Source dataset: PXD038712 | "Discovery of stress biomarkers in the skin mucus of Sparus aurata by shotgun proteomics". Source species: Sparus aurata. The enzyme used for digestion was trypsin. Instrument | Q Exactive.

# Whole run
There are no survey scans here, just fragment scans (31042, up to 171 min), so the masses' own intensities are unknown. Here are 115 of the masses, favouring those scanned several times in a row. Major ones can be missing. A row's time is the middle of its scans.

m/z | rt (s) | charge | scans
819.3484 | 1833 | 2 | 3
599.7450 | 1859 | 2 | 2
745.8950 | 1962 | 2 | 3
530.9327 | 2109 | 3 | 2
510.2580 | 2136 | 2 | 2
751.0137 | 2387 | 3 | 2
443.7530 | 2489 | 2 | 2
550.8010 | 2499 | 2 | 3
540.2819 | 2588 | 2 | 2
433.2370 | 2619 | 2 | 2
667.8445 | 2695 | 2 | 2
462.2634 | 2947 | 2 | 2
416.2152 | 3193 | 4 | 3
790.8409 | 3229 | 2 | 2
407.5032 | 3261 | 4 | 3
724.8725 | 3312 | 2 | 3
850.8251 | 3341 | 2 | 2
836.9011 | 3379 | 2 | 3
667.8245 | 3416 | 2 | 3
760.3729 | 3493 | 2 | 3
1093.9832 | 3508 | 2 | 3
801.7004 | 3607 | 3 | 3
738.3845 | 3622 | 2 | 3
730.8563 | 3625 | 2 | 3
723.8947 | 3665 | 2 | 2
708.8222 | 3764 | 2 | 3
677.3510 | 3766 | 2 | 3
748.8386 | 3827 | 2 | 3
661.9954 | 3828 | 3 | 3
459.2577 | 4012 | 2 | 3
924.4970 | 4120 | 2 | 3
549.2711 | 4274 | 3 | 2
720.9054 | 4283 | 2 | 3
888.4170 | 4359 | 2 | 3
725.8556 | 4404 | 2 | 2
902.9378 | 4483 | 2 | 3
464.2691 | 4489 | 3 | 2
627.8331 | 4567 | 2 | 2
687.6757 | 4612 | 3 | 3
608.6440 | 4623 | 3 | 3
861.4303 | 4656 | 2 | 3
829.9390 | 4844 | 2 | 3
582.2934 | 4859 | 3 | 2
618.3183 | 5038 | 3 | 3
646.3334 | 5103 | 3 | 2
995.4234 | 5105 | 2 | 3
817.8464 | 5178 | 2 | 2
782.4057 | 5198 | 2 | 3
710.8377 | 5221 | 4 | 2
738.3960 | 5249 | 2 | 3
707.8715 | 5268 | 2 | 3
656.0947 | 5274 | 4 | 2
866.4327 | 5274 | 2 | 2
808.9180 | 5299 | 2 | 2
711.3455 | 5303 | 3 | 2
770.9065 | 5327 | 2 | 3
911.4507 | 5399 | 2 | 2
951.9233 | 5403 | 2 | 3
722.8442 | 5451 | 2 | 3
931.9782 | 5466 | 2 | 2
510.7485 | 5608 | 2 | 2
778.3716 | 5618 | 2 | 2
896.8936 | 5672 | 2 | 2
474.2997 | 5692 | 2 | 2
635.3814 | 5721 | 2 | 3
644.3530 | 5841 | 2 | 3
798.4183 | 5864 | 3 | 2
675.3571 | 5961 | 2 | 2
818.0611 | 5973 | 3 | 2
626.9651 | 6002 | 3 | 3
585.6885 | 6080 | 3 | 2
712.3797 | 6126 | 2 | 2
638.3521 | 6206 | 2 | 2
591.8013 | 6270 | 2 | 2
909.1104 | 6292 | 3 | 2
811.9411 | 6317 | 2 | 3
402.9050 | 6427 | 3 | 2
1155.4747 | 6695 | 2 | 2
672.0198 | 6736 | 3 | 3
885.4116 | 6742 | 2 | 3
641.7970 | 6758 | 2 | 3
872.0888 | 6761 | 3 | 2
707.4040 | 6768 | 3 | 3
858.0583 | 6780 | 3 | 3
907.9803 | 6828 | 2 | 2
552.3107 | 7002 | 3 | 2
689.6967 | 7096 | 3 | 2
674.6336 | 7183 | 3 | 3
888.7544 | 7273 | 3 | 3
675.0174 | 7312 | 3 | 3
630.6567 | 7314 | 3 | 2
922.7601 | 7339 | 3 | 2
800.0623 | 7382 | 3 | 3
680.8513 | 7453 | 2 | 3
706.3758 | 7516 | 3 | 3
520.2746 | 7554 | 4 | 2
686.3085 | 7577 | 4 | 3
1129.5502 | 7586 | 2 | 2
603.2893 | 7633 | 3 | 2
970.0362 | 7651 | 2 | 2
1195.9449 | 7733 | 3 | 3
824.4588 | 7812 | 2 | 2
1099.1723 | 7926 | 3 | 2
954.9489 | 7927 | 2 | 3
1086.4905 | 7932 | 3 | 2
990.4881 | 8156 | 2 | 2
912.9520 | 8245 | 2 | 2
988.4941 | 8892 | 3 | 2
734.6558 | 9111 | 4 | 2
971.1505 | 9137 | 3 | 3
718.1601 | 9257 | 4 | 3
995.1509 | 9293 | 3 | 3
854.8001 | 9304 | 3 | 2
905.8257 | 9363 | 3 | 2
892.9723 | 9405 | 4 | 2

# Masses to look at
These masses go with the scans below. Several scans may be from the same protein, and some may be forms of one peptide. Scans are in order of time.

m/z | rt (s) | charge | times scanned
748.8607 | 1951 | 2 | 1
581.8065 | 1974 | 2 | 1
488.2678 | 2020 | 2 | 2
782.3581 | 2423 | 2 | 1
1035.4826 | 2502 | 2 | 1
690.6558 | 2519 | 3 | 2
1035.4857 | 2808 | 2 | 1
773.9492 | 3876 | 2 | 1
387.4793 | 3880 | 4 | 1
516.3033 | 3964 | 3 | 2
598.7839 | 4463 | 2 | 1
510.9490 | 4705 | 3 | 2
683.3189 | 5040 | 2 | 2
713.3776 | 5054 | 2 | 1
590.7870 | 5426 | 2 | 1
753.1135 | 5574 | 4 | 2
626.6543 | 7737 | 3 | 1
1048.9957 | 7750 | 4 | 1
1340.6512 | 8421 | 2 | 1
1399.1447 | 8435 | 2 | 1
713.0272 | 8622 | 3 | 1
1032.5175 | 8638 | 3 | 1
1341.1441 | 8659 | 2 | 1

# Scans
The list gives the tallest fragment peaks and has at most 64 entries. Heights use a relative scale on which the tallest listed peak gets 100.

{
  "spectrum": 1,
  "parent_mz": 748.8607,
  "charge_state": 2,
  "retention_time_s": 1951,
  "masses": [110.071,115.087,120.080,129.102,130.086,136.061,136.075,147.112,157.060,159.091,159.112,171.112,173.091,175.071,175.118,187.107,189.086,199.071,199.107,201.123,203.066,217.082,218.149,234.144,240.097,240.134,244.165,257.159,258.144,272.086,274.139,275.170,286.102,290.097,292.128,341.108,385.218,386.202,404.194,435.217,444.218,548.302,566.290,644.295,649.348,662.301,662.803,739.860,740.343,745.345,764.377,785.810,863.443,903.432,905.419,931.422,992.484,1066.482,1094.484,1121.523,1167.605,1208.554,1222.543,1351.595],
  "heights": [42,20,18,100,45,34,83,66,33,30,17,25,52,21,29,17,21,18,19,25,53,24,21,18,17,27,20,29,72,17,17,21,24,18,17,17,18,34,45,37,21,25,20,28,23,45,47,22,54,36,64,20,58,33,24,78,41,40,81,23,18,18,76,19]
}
Peak identities: 147.112: y1 | 275.170: y2 | 566.290: y4 | 444.218: b4 | 644.295: b6 | 745.345: b7 | 931.422: b8 | 1094.484: b9 | 1222.543: b10 | 129.102: y1-H2O | 130.086: y1-NH3 | 257.159: y2-H2O | 258.144: y2-NH3 | 385.218: y3-H2O | 386.202: y3-NH3 | 903.432: a8 | 740.343: prec-NH3++ | 136.075: immonium Y | 159.091: immonium W
Best candidate: SRAEAETWYQQK (high)

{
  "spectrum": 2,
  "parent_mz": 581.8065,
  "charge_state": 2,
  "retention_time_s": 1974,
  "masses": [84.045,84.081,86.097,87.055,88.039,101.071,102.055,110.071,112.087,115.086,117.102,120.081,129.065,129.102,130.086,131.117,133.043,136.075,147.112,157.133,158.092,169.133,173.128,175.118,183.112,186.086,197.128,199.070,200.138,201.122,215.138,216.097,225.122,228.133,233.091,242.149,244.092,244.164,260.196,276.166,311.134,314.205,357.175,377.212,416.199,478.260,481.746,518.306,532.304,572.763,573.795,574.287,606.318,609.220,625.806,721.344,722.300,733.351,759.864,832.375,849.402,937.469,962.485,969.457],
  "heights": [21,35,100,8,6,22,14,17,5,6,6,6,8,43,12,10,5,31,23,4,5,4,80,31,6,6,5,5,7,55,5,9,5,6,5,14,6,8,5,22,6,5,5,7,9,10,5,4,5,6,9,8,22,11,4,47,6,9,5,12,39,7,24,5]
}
Peak identities: 175.118: y1 | 276.166: y2 | 377.212: y3 | 478.260: y4 | 606.318: y5 | 721.344: y6 | 849.402: y7 | 962.485: y8 | 481.746: y8++ | 201.122: b2 | 314.205: b3 | 158.092: y1-NH3 | 832.375: y7-NH3 | 416.199: y7-H2O++ | 183.112: b2-H2O | 173.128: a2 | 216.097: internal-QD-CO | 242.149: internal-LQ | 244.092: internal-QD | 357.175: internal-LQD | 84.045: immonium Q-NH3 | 86.097: immonium L/I | 88.039: immonium D | 101.071: immonium Q | 112.087: immonium R-NH3
Best candidate: SLLQDQTTTR (high)

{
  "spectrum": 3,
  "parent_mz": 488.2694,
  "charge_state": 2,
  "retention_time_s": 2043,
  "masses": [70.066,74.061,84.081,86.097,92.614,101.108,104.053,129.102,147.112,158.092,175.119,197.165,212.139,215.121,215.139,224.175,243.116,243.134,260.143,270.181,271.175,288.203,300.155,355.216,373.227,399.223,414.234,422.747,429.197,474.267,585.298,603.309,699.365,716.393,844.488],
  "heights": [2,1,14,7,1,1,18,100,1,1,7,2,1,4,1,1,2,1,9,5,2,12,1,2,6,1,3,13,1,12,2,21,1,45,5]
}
Peak identities: 175.119: y1 | 288.203: y2 | 474.267: y4 | 603.309: y5 | 716.393: y6 | 844.488: y7 | 422.747: y7++ | 260.143: b2 | 373.227: b3 | 158.092: y1-NH3 | 271.175: y2-NH3 | 585.298: y5-H2O | 699.365: y6-NH3 | 414.234: y7-NH3++ | 243.116: b2-NH3 | 355.216: b3-H2O | 215.139: internal-LE-CO | 243.134: internal-LE | 300.155: internal-LEG | 429.197: internal-LEGE | 84.081: immonium K-NH3 | 86.097: immonium L/I | 101.108: immonium K | 104.053: immonium M
Best candidate: MKLEGELR (high)

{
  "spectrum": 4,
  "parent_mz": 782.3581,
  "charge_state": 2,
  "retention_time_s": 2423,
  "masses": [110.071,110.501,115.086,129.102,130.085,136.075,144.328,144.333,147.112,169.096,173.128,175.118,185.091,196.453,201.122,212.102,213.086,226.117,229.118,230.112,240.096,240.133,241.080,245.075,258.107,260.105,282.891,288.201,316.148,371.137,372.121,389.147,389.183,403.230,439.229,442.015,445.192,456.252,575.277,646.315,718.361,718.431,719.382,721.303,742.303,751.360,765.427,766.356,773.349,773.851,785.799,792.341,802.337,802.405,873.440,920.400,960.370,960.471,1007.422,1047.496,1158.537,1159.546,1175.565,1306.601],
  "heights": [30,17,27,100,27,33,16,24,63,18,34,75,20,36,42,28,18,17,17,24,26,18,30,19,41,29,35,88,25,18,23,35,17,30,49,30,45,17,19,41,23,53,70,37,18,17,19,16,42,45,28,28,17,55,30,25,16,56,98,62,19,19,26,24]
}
Peak identities: 175.118: y1 | 288.201: y2 | 403.230: y3 | 575.277: y5 | 646.315: y6 | 802.405: y8 | 873.440: y9 | 960.471: y10 | 1047.496: y11 | 1175.565: y12 | 1306.601: y13 | 258.107: b2 | 389.147: b3 | 1158.537: y12-NH3 | 240.096: b2-H2O | 241.080: b2-NH3 | 371.137: b3-H2O | 372.121: b3-NH3 | 230.112: a2 | 773.349: prec-H2O++ | 773.851: prec-NH3++ | 1159.546: y12-NH3 isotope
Best candidate: QEMQSSAGVAGDDLR (high)

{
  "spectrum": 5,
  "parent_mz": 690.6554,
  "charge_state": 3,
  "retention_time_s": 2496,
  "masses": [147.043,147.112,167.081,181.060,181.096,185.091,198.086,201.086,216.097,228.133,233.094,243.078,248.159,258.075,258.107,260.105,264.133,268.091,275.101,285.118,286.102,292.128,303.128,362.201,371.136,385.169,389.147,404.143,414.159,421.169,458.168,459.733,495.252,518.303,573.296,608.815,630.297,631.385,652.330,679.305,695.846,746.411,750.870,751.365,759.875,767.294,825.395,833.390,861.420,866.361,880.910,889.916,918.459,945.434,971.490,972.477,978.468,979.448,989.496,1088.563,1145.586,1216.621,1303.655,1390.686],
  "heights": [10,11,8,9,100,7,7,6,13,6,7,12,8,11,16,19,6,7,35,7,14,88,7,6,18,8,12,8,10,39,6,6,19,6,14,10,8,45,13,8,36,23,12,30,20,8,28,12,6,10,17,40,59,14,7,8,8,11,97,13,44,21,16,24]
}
Peak identities: 147.112: y1 | 248.159: y2 | 362.201: y3 | 518.303: y4 | 631.385: y5 | 746.411: y6 | 918.459: y8 | 459.733: y8++ | 989.496: y9 | 495.252: y9++ | 1088.563: y10 | 1145.586: y11 | 573.296: y11++ | 1216.621: y12 | 608.815: y12++ | 1303.655: y13 | 652.330: y13++ | 1390.686: y14 | 695.846: y14++ | 759.875: y15++ | 825.395: y16++ | 889.916: y17++ | 292.128: b2 | 421.169: b3 | 767.294: b6 | 971.490: y9-H2O | 972.477: y9-NH3 | 750.870: y15-H2O++ | 751.365: y15-NH3++ | 880.910: y17-H2O++ | 945.434: y18-NH3++ | 275.101: b2-NH3 | 404.143: b3-NH3 | 264.133: a2 | 198.086: internal-QS-H2O | 216.097: internal-QS | 228.133: internal-AGV | 258.107: internal-QE | 260.105: internal-MQ | 285.118: internal-QSS-H2O | 303.128: internal-QSS | 371.136: internal-QEM-H2O | 389.147: internal-QEM
Best candidate: YQEMQSSAGVAGDDLRNTK (high)

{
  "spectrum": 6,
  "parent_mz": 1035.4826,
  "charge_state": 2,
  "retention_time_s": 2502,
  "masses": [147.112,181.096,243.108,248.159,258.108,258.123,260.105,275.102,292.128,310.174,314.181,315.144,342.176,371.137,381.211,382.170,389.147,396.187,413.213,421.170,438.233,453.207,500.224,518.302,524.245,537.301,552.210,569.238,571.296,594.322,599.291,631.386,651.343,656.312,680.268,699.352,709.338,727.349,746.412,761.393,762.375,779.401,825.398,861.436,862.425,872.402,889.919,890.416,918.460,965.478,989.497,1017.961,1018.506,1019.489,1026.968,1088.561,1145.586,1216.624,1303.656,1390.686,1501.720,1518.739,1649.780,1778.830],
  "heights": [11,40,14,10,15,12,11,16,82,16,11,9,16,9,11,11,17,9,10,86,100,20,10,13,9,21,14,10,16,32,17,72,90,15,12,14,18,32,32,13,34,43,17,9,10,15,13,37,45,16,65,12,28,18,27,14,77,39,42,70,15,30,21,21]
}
Same neutral mass as scan 5, at another charge and at about the same time. Recurring here: that scan's y9, y10, y11, y12, y13, y14, y16++ and y17++.
Peak identities: 147.112: y1 | 248.159: y2 | 518.302: y4 | 631.386: y5 | 746.412: y6 | 861.436: y7 | 918.460: y8 | 989.497: y9 | 1088.561: y10 | 1145.586: y11 | 1216.624: y12 | 1303.656: y13 | 1390.686: y14 | 1518.739: y15 | 1649.780: y16 | 825.398: y16++ | 1778.830: y17 | 889.919: y17++ | 292.128: b2 | 421.170: b3 | 552.210: b4 | 680.268: b5 | 1501.720: y15-NH3 | 275.102: b2-NH3 | 1026.968: prec-NH3++ | 258.108: internal-QE | 260.105: internal-MQ | 371.137: internal-QEM-H2O | 389.147: internal-QEM
Best candidate: YQEMQSSAGVAGDDLRNTK (high)

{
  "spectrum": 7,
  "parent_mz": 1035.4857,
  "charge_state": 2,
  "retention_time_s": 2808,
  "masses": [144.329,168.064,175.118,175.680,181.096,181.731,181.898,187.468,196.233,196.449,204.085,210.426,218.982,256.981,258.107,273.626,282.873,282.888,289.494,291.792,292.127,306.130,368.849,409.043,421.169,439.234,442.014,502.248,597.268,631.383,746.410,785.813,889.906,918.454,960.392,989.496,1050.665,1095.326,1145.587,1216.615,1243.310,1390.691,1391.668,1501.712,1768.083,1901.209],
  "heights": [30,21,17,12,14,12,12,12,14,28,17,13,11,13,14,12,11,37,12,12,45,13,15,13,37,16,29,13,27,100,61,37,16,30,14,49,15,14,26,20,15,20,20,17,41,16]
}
Same precursor as scan 6, but 5 min later. Recurring here: that scan's y5, y6, y8, y9, y11, y12, y14 and y17++.
Peak identities: 631.383: y5 | 746.410: y6 | 918.454: y8 | 989.496: y9 | 1145.587: y11 | 1216.615: y12 | 1390.691: y14 | 889.906: y17++ | 292.127: b2 | 421.169: b3 | 1501.712: y15-NH3 | 258.107: internal-QE
Best candidate: YQEMQSSAGVAGDDLRNTK (high)

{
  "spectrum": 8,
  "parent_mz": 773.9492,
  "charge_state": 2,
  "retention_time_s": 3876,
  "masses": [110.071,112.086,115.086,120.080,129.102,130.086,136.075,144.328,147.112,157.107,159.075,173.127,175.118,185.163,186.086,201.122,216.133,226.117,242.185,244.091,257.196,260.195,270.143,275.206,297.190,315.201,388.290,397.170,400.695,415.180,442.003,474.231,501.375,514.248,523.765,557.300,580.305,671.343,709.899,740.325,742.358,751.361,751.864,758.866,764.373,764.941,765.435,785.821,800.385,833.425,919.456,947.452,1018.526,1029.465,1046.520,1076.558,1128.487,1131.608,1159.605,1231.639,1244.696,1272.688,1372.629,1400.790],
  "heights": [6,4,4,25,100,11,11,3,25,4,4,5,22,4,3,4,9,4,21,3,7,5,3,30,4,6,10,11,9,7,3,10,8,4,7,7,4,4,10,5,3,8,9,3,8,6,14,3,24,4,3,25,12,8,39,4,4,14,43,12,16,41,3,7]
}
Peak identities: 147.112: y1 | 275.206: y2 | 388.290: y3 | 501.375: y4 | 557.300: b5 | 671.343: b6 | 800.385: b7 | 400.695: b7++ | 947.452: b8 | 474.231: b8++ | 1046.520: b9 | 523.765: b9++ | 1159.605: b10 | 580.305: b10++ | 1272.688: b11 | 1400.790: b12 | 129.102: y1-H2O | 130.086: y1-NH3 | 257.196: y2-H2O | 919.456: a8 | 1018.526: a9 | 1131.608: a10 | 1244.696: a11 | 764.941: prec-H2O++ | 765.435: prec-NH3++ | 173.127: internal-TV-CO | 201.122: internal-TV | 242.185: internal-LK | 244.091: internal-EN | 112.086: immonium R-NH3 | 120.080: immonium F
Best candidate: RATVENEFVLLKK (high)

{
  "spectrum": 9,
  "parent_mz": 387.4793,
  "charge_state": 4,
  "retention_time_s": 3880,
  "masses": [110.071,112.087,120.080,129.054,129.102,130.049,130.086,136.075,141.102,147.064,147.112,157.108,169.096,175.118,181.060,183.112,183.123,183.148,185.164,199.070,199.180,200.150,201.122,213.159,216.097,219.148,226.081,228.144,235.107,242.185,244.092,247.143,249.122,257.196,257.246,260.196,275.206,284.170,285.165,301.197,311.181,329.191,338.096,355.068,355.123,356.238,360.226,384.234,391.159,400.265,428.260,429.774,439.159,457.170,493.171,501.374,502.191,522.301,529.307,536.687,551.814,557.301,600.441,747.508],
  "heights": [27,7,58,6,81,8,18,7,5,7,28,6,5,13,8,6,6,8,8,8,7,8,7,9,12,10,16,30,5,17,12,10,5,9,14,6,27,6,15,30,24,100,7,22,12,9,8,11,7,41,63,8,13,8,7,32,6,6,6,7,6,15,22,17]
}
Same neutral mass as scan 8, in a different charge state and at about the same time. The peaks in common include scan 8's b5, y1, y2 and y4.
Peak identities: 147.112: y1 | 275.206: y2 | 501.374: y4 | 600.441: y5 | 747.508: y6 | 228.144: b2 | 329.191: b3 | 428.260: b4 | 557.301: b5 | 129.102: y1-H2O | 130.086: y1-NH3 | 257.196: y2-H2O | 429.774: y7-H2O++ | 311.181: b3-H2O | 200.150: a2 | 301.197: a3 | 400.265: a4 | 529.307: a5 | 183.112: internal-TV-H2O | 185.164: internal-VL-CO | 201.122: internal-TV | 213.159: internal-VL | 216.097: internal-EN-CO | 219.148: internal-FV-CO | 226.081: internal-EN-H2O | 242.185: internal-LK | 244.092: internal-EN | 247.143: internal-FV | 360.226: internal-FVL | 391.159: internal-NEF | 112.087: immonium R-NH3 | 120.080: immonium F
Best candidate: RATVENEFVLLKK (high)

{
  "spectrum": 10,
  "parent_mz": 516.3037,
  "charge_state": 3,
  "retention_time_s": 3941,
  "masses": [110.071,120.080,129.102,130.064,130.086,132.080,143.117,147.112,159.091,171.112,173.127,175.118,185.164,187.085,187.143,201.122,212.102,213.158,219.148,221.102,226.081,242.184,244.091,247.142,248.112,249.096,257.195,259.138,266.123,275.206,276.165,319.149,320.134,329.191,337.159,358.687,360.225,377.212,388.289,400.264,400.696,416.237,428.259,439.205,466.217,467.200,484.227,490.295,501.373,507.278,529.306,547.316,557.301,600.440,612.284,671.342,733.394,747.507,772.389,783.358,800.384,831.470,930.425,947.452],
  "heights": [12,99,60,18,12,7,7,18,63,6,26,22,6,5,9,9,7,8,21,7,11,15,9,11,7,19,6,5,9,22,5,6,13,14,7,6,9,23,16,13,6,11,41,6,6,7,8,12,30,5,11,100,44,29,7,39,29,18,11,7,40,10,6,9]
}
The same neutral mass as scan 9, at another charge. Shared peaks include that scan's b3, b4, b5, y1, y2, y4, y5 and y6.
Peak identities: 147.112: y1 | 275.206: y2 | 388.289: y3 | 501.373: y4 | 600.440: y5 | 747.507: y6 | 329.191: b3 | 428.259: b4 | 557.301: b5 | 671.342: b6 | 800.384: b7 | 400.696: b7++ | 947.452: b8 | 129.102: y1-H2O | 130.086: y1-NH3 | 257.195: y2-H2O | 783.358: b7-NH3 | 930.425: b8-NH3 | 400.264: a4 | 529.306: a5 | 772.389: a7 | 360.225: internal-FVL | 120.080: immonium F
Best candidate: RATVENEFVLLKK (high)

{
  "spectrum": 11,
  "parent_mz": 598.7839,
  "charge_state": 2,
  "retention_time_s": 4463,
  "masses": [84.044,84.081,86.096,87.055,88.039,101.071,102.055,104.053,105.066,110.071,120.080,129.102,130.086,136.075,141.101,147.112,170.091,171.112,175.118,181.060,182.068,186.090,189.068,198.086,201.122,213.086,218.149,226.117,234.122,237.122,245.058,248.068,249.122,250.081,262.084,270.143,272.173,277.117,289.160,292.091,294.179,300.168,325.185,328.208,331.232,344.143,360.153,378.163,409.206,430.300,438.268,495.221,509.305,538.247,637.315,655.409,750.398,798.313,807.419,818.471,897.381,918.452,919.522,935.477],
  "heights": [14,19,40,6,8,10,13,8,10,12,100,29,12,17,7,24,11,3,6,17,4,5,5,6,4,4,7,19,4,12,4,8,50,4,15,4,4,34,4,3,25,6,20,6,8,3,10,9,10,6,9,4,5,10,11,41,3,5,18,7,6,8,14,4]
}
Peak identities: 147.112: y1 | 294.179: y2 | 409.206: y3 | 538.247: y4 | 637.315: y5 | 750.398: y6 | 807.419: y7 | 935.477: y8 | 262.084: b2 | 129.102: y1-H2O | 130.086: y1-NH3 | 918.452: y8-NH3 | 198.086: b2-CH4SO | 245.058: b2-NH3 | 87.055: a1 | 344.143: internal-VED | 84.044: immonium E-H2O | 84.081: immonium K-NH3 | 86.096: immonium L/I | 88.039: immonium D | 101.071: immonium Q | 102.055: immonium E | 104.053: immonium M | 120.080: immonium F
Best candidate: NM[Oxidation]QGLVEDFK (high)

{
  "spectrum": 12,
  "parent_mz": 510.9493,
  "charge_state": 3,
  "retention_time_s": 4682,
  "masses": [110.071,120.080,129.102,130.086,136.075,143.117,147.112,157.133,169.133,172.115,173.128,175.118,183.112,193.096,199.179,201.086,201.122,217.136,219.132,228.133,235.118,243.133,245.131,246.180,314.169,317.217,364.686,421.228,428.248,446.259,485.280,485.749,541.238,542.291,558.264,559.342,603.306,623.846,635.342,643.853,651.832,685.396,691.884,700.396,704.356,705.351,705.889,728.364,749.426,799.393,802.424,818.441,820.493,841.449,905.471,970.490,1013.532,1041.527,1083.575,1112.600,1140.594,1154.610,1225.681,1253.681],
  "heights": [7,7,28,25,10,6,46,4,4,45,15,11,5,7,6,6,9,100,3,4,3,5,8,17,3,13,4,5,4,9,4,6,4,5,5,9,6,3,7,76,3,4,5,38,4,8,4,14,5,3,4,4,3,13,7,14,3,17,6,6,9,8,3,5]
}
Peak identities: 147.112: y1 | 246.180: y2 | 317.217: y3 | 446.259: y4 | 559.342: y5 | 802.424: y7 | 643.853: y11++ | 700.396: y12++ | 245.131: b2 | 129.102: y1-H2O | 130.086: y1-NH3 | 428.248: y4-H2O | 635.342: y11-NH3++ | 691.884: y12-NH3++ | 217.136: a2 | 173.128: internal-IS-CO | 183.112: internal-IS-H2O | 201.086: internal-EA | 201.122: internal-IS | 243.133: internal-EI | 314.169: internal-IEA | 485.280: internal-SRLQ
Best candidate: MISRLQNEIEAVK (high)

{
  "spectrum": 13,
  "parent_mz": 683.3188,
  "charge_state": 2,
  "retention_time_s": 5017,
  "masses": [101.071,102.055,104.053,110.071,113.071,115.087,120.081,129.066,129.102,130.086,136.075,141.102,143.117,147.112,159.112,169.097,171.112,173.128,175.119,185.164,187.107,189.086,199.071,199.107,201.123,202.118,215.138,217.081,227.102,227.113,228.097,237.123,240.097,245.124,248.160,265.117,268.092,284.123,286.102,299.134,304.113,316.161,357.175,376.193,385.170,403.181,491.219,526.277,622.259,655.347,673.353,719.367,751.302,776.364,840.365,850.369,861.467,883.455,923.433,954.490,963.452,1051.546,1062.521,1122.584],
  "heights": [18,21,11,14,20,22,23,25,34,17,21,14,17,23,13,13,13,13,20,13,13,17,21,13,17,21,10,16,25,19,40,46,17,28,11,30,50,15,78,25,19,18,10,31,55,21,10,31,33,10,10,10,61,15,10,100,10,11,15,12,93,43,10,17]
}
Peak identities: 175.119: y1 | 376.193: y3 | 491.219: y4 | 622.259: y5 | 751.302: y6 | 850.369: y7 | 963.452: y8 | 1062.521: y9 | 217.081: b2 | 304.113: b3 | 403.181: b4 | 245.124: y2-NH3 | 199.071: b2-H2O | 286.102: b3-H2O | 385.170: b4-H2O | 189.086: a2 | 159.112: internal-SV-CO | 169.097: internal-SV-H2O | 187.107: internal-SV | 102.055: immonium E | 104.053: immonium M
Best candidate: DTSVIVEMDNSR (high)

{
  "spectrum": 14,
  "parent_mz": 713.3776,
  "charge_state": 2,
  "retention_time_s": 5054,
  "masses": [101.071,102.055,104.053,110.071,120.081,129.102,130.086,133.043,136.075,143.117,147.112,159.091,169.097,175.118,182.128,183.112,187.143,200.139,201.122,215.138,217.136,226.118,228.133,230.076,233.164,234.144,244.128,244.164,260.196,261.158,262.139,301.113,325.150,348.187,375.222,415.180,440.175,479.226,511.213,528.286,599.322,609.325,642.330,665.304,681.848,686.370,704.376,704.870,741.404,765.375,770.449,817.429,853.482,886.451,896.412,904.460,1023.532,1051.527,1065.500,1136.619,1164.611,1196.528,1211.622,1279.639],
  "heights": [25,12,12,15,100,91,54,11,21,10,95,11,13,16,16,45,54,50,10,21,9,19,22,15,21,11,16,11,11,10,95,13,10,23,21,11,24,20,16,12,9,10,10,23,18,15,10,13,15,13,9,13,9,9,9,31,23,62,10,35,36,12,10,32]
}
Peak identities: 147.112: y1 | 262.139: y2 | 375.222: y3 | 609.325: y5 | 1211.622: y10 | 215.138: b2 | 599.322: b5 | 817.429: b7 | 904.460: b8 | 1051.527: b9 | 1164.611: b10 | 1279.639: b11 | 129.102: y1-H2O | 130.086: y1-NH3 | 244.128: y2-H2O | 886.451: b8-H2O | 187.143: a2 | 1023.532: a9 | 1136.619: a10 | 704.376: prec-H2O++ | 200.139: internal-LN-CO | 228.133: internal-LN | 233.164: internal-FI-CO | 261.158: internal-FI | 120.081: immonium F
Best candidate: TLNNRFASFIDK (high)

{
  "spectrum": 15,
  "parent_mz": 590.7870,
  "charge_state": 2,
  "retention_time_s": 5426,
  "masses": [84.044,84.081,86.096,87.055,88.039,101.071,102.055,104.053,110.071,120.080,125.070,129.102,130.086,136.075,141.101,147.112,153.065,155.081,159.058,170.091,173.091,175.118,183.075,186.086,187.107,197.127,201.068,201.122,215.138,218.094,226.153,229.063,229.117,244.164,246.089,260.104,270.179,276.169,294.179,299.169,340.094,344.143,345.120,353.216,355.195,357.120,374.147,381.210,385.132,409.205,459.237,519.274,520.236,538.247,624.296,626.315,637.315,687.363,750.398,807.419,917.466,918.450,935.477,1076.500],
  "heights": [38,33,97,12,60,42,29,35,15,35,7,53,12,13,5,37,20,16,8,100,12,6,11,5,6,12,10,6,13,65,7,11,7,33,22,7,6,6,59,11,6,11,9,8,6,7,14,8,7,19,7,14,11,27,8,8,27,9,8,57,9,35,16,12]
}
Against scan 11, the neutral mass is about 15.99 Da lighter. The peaks in common include scan 11's y1, y2, y3, y4, y5, y6, y7 and y8. Shifted by that mass: that scan's b2 to 246.089.
Peak identities: 147.112: y1 | 294.179: y2 | 409.205: y3 | 538.247: y4 | 637.315: y5 | 750.398: y6 | 807.419: y7 | 935.477: y8 | 246.089: b2 | 374.147: b3 | 129.102: y1-H2O | 130.086: y1-NH3 | 276.169: y2-H2O | 520.236: y4-H2O | 917.466: y8-H2O | 918.450: y8-NH3 | 459.237: y8-H2O++ | 229.063: b2-NH3 | 357.120: b3-NH3 | 87.055: a1 | 218.094: a2 | 186.086: internal-QG | 201.122: internal-VE-CO | 229.117: internal-VE | 260.104: internal-MQ | 270.179: internal-GLV | 299.169: internal-QGL | 344.143: internal-VED | 84.044: immonium E-H2O | 84.081: immonium K-NH3 | 86.096: immonium L/I | 88.039: immonium D | 101.071: immonium Q | 102.055: immonium E | 104.053: immonium M | 120.080: immonium F
Best candidate: NMQGLVEDFK (high)

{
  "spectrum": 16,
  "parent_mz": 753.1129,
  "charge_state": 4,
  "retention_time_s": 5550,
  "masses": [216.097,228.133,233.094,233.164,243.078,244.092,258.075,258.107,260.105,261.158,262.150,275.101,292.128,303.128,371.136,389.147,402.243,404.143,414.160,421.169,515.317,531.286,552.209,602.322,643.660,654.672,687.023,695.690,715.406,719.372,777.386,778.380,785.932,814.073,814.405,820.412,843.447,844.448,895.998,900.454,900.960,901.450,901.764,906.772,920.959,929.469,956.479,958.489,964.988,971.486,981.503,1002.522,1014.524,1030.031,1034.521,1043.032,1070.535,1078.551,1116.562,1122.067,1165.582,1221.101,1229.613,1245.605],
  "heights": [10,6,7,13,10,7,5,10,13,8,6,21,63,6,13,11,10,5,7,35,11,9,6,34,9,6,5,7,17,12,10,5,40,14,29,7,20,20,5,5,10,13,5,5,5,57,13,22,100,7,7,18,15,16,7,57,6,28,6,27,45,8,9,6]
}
Relative to scan 6, the neutral mass is about 939.47 Da heavier. Shared peaks include scan 6's b2, b3 and b4.
Peak identities: 402.243: y3 | 531.286: y4 | 602.322: y5 | 715.406: y6 | 844.448: y7 | 958.489: y8 | 785.932: y13++ | 843.447: y14++ | 900.960: y15++ | 929.469: y16++ | 964.988: y17++ | 643.660: y17+++ | 1014.524: y18++ | 1043.032: y19++ | 695.690: y19+++ | 1078.551: y20++ | 719.372: y20+++ | 1122.067: y21++ | 1165.582: y22++ | 777.386: y22+++ | 1229.613: y23++ | 906.772: y25+++ | 292.128: b2 | 421.169: b3 | 552.209: b4 | 920.959: y16-NH3++ | 956.479: y17-NH3++ | 1034.521: y19-NH3++ | 1221.101: y23-NH3++ | 275.101: b2-NH3 | 404.143: b3-NH3 | 216.097: internal-QS | 228.133: internal-LN | 244.092: internal-NE | 258.107: internal-QE | 260.105: internal-MQ | 303.128: internal-QSS | 371.136: internal-QEM-H2O | 389.147: internal-QEM
Best candidate: YQEMQSSAGVAGDDLRNTKNEIAELNR (high)

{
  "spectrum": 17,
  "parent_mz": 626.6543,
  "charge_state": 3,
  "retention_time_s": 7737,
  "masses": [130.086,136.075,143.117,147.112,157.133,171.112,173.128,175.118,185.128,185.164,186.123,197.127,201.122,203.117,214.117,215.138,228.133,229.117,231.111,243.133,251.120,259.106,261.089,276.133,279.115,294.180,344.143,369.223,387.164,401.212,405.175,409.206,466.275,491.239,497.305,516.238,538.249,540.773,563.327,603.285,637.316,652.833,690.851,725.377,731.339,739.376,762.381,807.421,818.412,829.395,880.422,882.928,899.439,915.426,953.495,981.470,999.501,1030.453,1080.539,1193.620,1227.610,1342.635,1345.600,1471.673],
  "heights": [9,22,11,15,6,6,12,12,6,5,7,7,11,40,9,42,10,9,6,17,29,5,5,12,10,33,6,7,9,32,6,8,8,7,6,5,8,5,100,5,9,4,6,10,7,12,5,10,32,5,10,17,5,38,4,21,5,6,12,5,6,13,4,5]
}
Compared with scan 15, the neutral mass is about 697.38 Da heavier. Shared peaks include that scan's y1, y2, y3, y4, y5 and y7.
Peak identities: 147.112: y1 | 294.180: y2 | 409.206: y3 | 538.249: y4 | 637.316: y5 | 807.421: y7 | 725.377: y12++ | 818.412: y14++ | 882.928: y15++ | 243.133: b2 | 130.086: y1-NH3 | 215.138: a2 | 344.143: internal-VED
Best candidate: LEGELRNMQGLVEDFK (high)
Likely interfering peptide: FMEFQLVTGGLHDPER, 3+, precursor 625.97. Ions: 175.118: y1 | 279.115: b2 | 401.212: y3 | 516.238: y4 | 880.422: y8 | 981.470: y9 | 1080.539: y10 | 1193.620: y11

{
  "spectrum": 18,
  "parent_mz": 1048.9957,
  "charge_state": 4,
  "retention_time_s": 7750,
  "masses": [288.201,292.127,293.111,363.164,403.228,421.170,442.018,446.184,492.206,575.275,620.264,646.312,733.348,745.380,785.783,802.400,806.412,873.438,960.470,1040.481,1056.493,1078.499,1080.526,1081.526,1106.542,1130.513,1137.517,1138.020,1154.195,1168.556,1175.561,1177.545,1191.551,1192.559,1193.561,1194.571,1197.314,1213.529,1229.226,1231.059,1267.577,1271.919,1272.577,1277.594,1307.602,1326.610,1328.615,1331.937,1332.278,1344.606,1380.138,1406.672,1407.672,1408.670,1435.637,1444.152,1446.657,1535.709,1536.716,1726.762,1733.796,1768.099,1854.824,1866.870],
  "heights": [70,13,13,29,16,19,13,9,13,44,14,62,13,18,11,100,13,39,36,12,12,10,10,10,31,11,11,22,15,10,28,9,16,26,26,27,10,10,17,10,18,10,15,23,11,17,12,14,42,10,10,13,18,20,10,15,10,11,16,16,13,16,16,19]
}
Compared with scan 4, the neutral mass is about 2629.25 Da heavier. Recurring here: that scan's y2, y3, y5, y6, y8, y9, y10 and y12.
Peak identities: 288.201: y2 | 403.228: y3 | 575.275: y5 | 646.312: y6 | 745.380: y7 | 802.400: y8 | 873.438: y9 | 960.470: y10 | 1175.561: y12 | 1435.637: y14 | 1726.762: y16 | 1137.517: y20++ | 1130.513: y30+++ | 1154.195: y31+++ | 1277.594: y34+++ | 1331.937: y35+++ | 363.164: b3 | 492.206: b4 | 620.264: b5 | 733.348: b6 | 1733.796: b16 | 1444.152: b24++ | 1272.577: y22-NH3++ | 292.127: internal-QY | 293.111: internal-YE | 421.170: internal-QYE | 1138.020: y20++ isotope | 1332.278: y35+++ isotope
Best candidate: AQYEQIAANSRAEAETWYQQKYQEMQSSAGVAGDDLR (fairly high)

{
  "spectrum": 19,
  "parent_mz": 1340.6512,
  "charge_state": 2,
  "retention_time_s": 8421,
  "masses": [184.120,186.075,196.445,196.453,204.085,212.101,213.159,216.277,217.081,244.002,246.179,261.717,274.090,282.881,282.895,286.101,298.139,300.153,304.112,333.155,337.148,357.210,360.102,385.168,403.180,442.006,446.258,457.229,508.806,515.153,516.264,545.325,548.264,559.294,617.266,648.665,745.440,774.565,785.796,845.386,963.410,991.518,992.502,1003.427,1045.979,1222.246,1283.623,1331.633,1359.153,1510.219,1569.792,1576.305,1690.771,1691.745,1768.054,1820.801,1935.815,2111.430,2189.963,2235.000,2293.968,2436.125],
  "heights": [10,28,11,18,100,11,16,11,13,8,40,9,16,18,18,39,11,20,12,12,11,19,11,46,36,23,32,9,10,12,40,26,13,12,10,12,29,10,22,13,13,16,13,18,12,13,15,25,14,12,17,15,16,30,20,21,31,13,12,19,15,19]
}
Against scan 13, the neutral mass is about 1314.66 Da heavier. Recurring here: scan 13's b2, b3 and b4.
Peak identities: 246.179: y2 | 446.258: y4 | 545.325: y5 | 745.440: y7 | 217.081: b2 | 304.112: b3 | 403.180: b4 | 516.264: b5 | 845.386: b15++ | 1820.801: b16 | 1935.815: b17 | 2235.000: b20 | 357.210: y3-H2O | 286.101: b3-H2O | 385.168: b4-H2O | 1003.427: b18-NH3++ | 1331.633: prec-H2O++ | 300.153: internal-VAE
Best candidate: DTSVIVEMDNSRNLDMDSIVAEVK (fairly high)

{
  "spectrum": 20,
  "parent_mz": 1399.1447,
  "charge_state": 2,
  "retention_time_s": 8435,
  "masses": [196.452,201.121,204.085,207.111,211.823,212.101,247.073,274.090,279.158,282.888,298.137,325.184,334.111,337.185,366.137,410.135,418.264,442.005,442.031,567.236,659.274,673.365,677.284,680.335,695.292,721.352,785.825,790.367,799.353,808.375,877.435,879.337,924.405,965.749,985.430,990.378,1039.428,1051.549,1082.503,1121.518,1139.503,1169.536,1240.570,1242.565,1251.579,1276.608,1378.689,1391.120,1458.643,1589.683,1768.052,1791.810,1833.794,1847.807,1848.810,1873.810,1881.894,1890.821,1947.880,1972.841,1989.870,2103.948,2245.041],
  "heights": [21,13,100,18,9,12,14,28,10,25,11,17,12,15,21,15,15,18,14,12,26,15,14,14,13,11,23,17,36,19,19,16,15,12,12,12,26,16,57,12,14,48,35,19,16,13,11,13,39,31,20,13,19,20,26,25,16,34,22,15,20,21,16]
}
Peak identities: 799.353: y7 | 1082.503: y10 | 1169.536: y11 | 1240.570: y12 | 1458.643: y14 | 1589.683: y15 | 1833.794: y17 | 1890.821: y18 | 1989.870: y19 | 695.292: b7 | 808.375: b8 | 1972.841: y19-NH3 | 677.284: b7-H2O | 790.367: b8-H2O | 207.111: a2
Best candidate: SFSSQSAIVGSR[Deamidated]MSMASPSVGSMFMAR (low)

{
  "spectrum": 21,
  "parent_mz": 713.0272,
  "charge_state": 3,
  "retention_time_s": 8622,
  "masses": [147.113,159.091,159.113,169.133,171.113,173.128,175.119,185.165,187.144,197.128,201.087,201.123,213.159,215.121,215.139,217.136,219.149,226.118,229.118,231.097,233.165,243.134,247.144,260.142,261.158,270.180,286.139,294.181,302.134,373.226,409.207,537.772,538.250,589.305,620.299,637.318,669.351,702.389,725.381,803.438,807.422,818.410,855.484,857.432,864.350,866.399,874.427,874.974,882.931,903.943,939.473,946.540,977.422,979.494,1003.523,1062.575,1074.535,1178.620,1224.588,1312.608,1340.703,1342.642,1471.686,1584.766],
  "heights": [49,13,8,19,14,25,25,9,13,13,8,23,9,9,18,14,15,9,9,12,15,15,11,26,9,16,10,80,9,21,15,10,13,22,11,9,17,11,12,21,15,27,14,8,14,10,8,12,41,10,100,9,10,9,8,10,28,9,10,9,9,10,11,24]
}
Against scan 17, the neutral mass is about 259.12 Da heavier. Recurring here: scan 17's y2, y3, y4, y5, y7, y12++, y14++ and y15++.
Peak identities: 147.113: y1 | 294.181: y2 | 409.207: y3 | 538.250: y4 | 637.318: y5 | 807.422: y7 | 725.381: y12++ | 818.410: y14++ | 882.931: y15++ | 939.473: y16++ | 1003.523: y17++ | 669.351: y17+++ | 260.142: b2 | 373.226: b3 | 171.113: internal-GL | 185.165: internal-LV-CO | 201.123: internal-VE-CO | 213.159: internal-LV | 215.139: internal-LE-CO | 229.118: internal-VE | 243.134: internal-LE | 270.180: internal-GLV
Best candidate: MKLEGELRNMQGLVEDFK (fairly high)

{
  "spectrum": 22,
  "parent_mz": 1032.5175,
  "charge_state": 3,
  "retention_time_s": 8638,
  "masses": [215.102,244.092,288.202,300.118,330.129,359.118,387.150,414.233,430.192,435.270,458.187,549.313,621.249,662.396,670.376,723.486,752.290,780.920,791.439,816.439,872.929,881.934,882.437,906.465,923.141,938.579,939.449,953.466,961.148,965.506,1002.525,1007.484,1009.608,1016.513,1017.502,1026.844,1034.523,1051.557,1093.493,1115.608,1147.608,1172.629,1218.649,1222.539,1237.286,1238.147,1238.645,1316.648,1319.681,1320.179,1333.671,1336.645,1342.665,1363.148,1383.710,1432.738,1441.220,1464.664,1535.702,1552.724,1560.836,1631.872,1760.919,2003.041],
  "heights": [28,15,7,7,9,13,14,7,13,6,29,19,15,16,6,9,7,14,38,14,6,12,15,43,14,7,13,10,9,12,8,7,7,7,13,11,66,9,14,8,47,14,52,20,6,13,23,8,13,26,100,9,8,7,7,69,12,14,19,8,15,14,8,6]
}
Peak identities: 288.202: y2 | 435.270: y3 | 549.313: y4 | 662.396: y5 | 791.439: y6 | 906.465: y7 | 1034.523: y8 | 1147.608: y9 | 1218.649: y10 | 1333.671: y11 | 1432.738: y12 | 1560.836: y13 | 780.920: y13++ | 1631.872: y14 | 816.439: y14++ | 1760.919: y15 | 2003.041: y17 | 1051.557: y18++ | 1115.608: y19++ | 1172.629: y20++ | 1238.147: y21++ | 1319.681: y22++ | 1383.710: y24++ | 1441.220: y25++ | 961.148: y25+++ | 215.102: b2 | 330.129: b3 | 387.150: b4 | 458.187: b5 | 621.249: b6 | 752.290: b7 | 1093.493: b10 | 1222.539: b11 | 1464.664: b13 | 1535.702: b14 | 881.934: b16++ | 939.449: b17++ | 1016.513: y8-H2O | 1017.502: y8-NH3 | 1316.648: y11-NH3 | 872.929: b16-H2O++ | 430.192: a5 | 1026.844: prec-NH3+++ | 244.092: internal-QD | 414.233: internal-AKVD | 882.437: b16++ isotope | 1238.645: y21++ isotope | 1320.179: y22++ isotope
Best candidate: DVDGAYMNKVELEAKVDALQDEINFLR (high)

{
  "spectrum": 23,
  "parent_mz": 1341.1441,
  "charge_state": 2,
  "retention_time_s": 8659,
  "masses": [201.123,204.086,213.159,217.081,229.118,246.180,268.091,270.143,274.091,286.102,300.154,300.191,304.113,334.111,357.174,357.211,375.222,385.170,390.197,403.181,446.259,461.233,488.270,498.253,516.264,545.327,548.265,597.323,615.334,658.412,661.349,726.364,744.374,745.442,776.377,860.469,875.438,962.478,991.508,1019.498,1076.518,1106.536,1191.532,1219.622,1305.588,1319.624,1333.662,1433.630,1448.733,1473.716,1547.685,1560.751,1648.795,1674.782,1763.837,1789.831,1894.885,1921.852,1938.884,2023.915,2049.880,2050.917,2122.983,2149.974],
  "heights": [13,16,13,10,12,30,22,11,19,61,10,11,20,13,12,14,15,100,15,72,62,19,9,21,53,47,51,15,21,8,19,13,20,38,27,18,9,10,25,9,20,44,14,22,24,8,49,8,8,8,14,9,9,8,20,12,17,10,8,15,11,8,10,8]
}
Relative to scan 19, the neutral mass is about 0.99 Da heavier. The peaks in common include that scan's b2, b3, b4, b5, y2, y4, y5 and y7.
Peak identities: 246.180: y2 | 375.222: y3 | 446.259: y4 | 545.327: y5 | 658.412: y6 | 745.442: y7 | 860.469: y8 | 991.508: y9 | 1106.536: y10 | 1219.622: y11 | 1333.662: y12 | 217.081: b2 | 304.113: b3 | 403.181: b4 | 516.264: b5 | 615.334: b6 | 744.374: b7 | 357.211: y3-H2O | 1473.716: y13-NH3 | 1560.751: y14-NH3 | 1674.782: y15-NH3 | 1789.831: y16-NH3 | 286.102: b3-H2O | 385.170: b4-H2O | 498.253: b5-H2O | 597.323: b6-H2O | 726.364: b7-H2O | 488.270: a5 | 201.123: internal-SI | 213.159: internal-VI | 229.118: internal-VE | 300.154: internal-VAE | 300.191: internal-SVI
Best candidate: DTSVIVEMDNSR[Deamidated]NLDMDSIVAEVK (fairly high)

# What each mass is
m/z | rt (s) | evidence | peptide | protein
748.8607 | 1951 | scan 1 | SRAEAETWYQQK | Keratin 5 (A0A671UA90) (or a close relative)
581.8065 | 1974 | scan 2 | SLLQDQTTTR | Keratin 5 (A0A671UA90) (or a close relative)
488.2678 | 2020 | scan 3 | MKLEGELR | Keratin 5 (A0A671UA90) (or a close relative)
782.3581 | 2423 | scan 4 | QEMQSSAGVAGDDLR | Keratin 5 (A0A671UA90) (or a close relative)
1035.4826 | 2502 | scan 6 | YQEMQSSAGVAGDDLRNTK | Keratin 5 (A0A671UA90) (or a close relative)
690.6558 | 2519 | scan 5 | YQEMQSSAGVAGDDLRNTK | Keratin 5 (A0A671UA90) (or a close relative)
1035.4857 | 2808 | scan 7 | YQEMQSSAGVAGDDLRNTK | Keratin 5 (A0A671UA90) (or a close relative)
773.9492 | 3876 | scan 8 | RATVENEFVLLKK | Keratin 5 (A0A671UA90) (or a close relative)
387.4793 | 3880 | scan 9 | RATVENEFVLLKK | Keratin 5 (A0A671UA90) (or a close relative)
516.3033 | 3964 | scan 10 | RATVENEFVLLKK | Keratin 5 (A0A671UA90) (or a close relative)
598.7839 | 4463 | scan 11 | NM[Oxidation]QGLVEDFK | Keratin 5 (A0A671UA90) (or a close relative)
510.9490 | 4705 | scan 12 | MISRLQNEIEAVK | Keratin 5 (A0A671UA90) (or a close relative)
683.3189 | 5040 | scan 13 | DTSVIVEMDNSR | Keratin 5 (A0A671UA90) (or a close relative)
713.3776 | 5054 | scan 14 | TLNNRFASFIDK | Keratin 5 (A0A671UA90) (or a close relative)
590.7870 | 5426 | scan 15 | NMQGLVEDFK | Keratin 5 (A0A671UA90) (or a close relative)
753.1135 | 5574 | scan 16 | YQEMQSSAGVAGDDLRNTKNEIAELNR | Keratin 5 (A0A671UA90) (or a close relative)
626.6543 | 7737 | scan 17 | LEGELRNMQGLVEDFK | Keratin 5 (A0A671UA90) (or a close relative)
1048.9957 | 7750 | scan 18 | AQYEQIAANSRAEAETWYQQKYQEMQSSAGVAGDDLR | Keratin 5 (A0A671UA90) (or a close relative)
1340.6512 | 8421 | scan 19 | DTSVIVEMDNSRNLDMDSIVAEVK | Keratin 5 (A0A671UA90) (or a close relative)
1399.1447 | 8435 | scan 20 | SFSSQSAIVGSR[Deamidated]MSMASPSVGSMFMAR (only a guess) | Keratin 5 (A0A671UA90) (or a close relative), if the peptide is right
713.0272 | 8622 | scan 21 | MKLEGELRNMQGLVEDFK | Keratin 5 (A0A671UA90) (or a close relative)
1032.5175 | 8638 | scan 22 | DVDGAYMNKVELEAKVDALQDEINFLR | Keratin 5 (A0A671UA90) (or a close relative)
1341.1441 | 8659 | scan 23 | DTSVIVEMDNSR[Deamidated]NLDMDSIVAEVK | Keratin 5 (A0A671UA90) (or a close relative)

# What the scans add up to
- Scans 1, 2, 3, 4, 5, 6, 7, 8, 9, 10, 11, 12, 13, 14, 15, 16, 17, 18, 19, 21, 22 and 23: 16 peptides of Keratin 5 (LOC115584555, A0A671UA90). These scans cover residues 164-175, 191-200, 226-243, 253-292 and 308-392 of its 561 residues. Scan 20 may belong here too.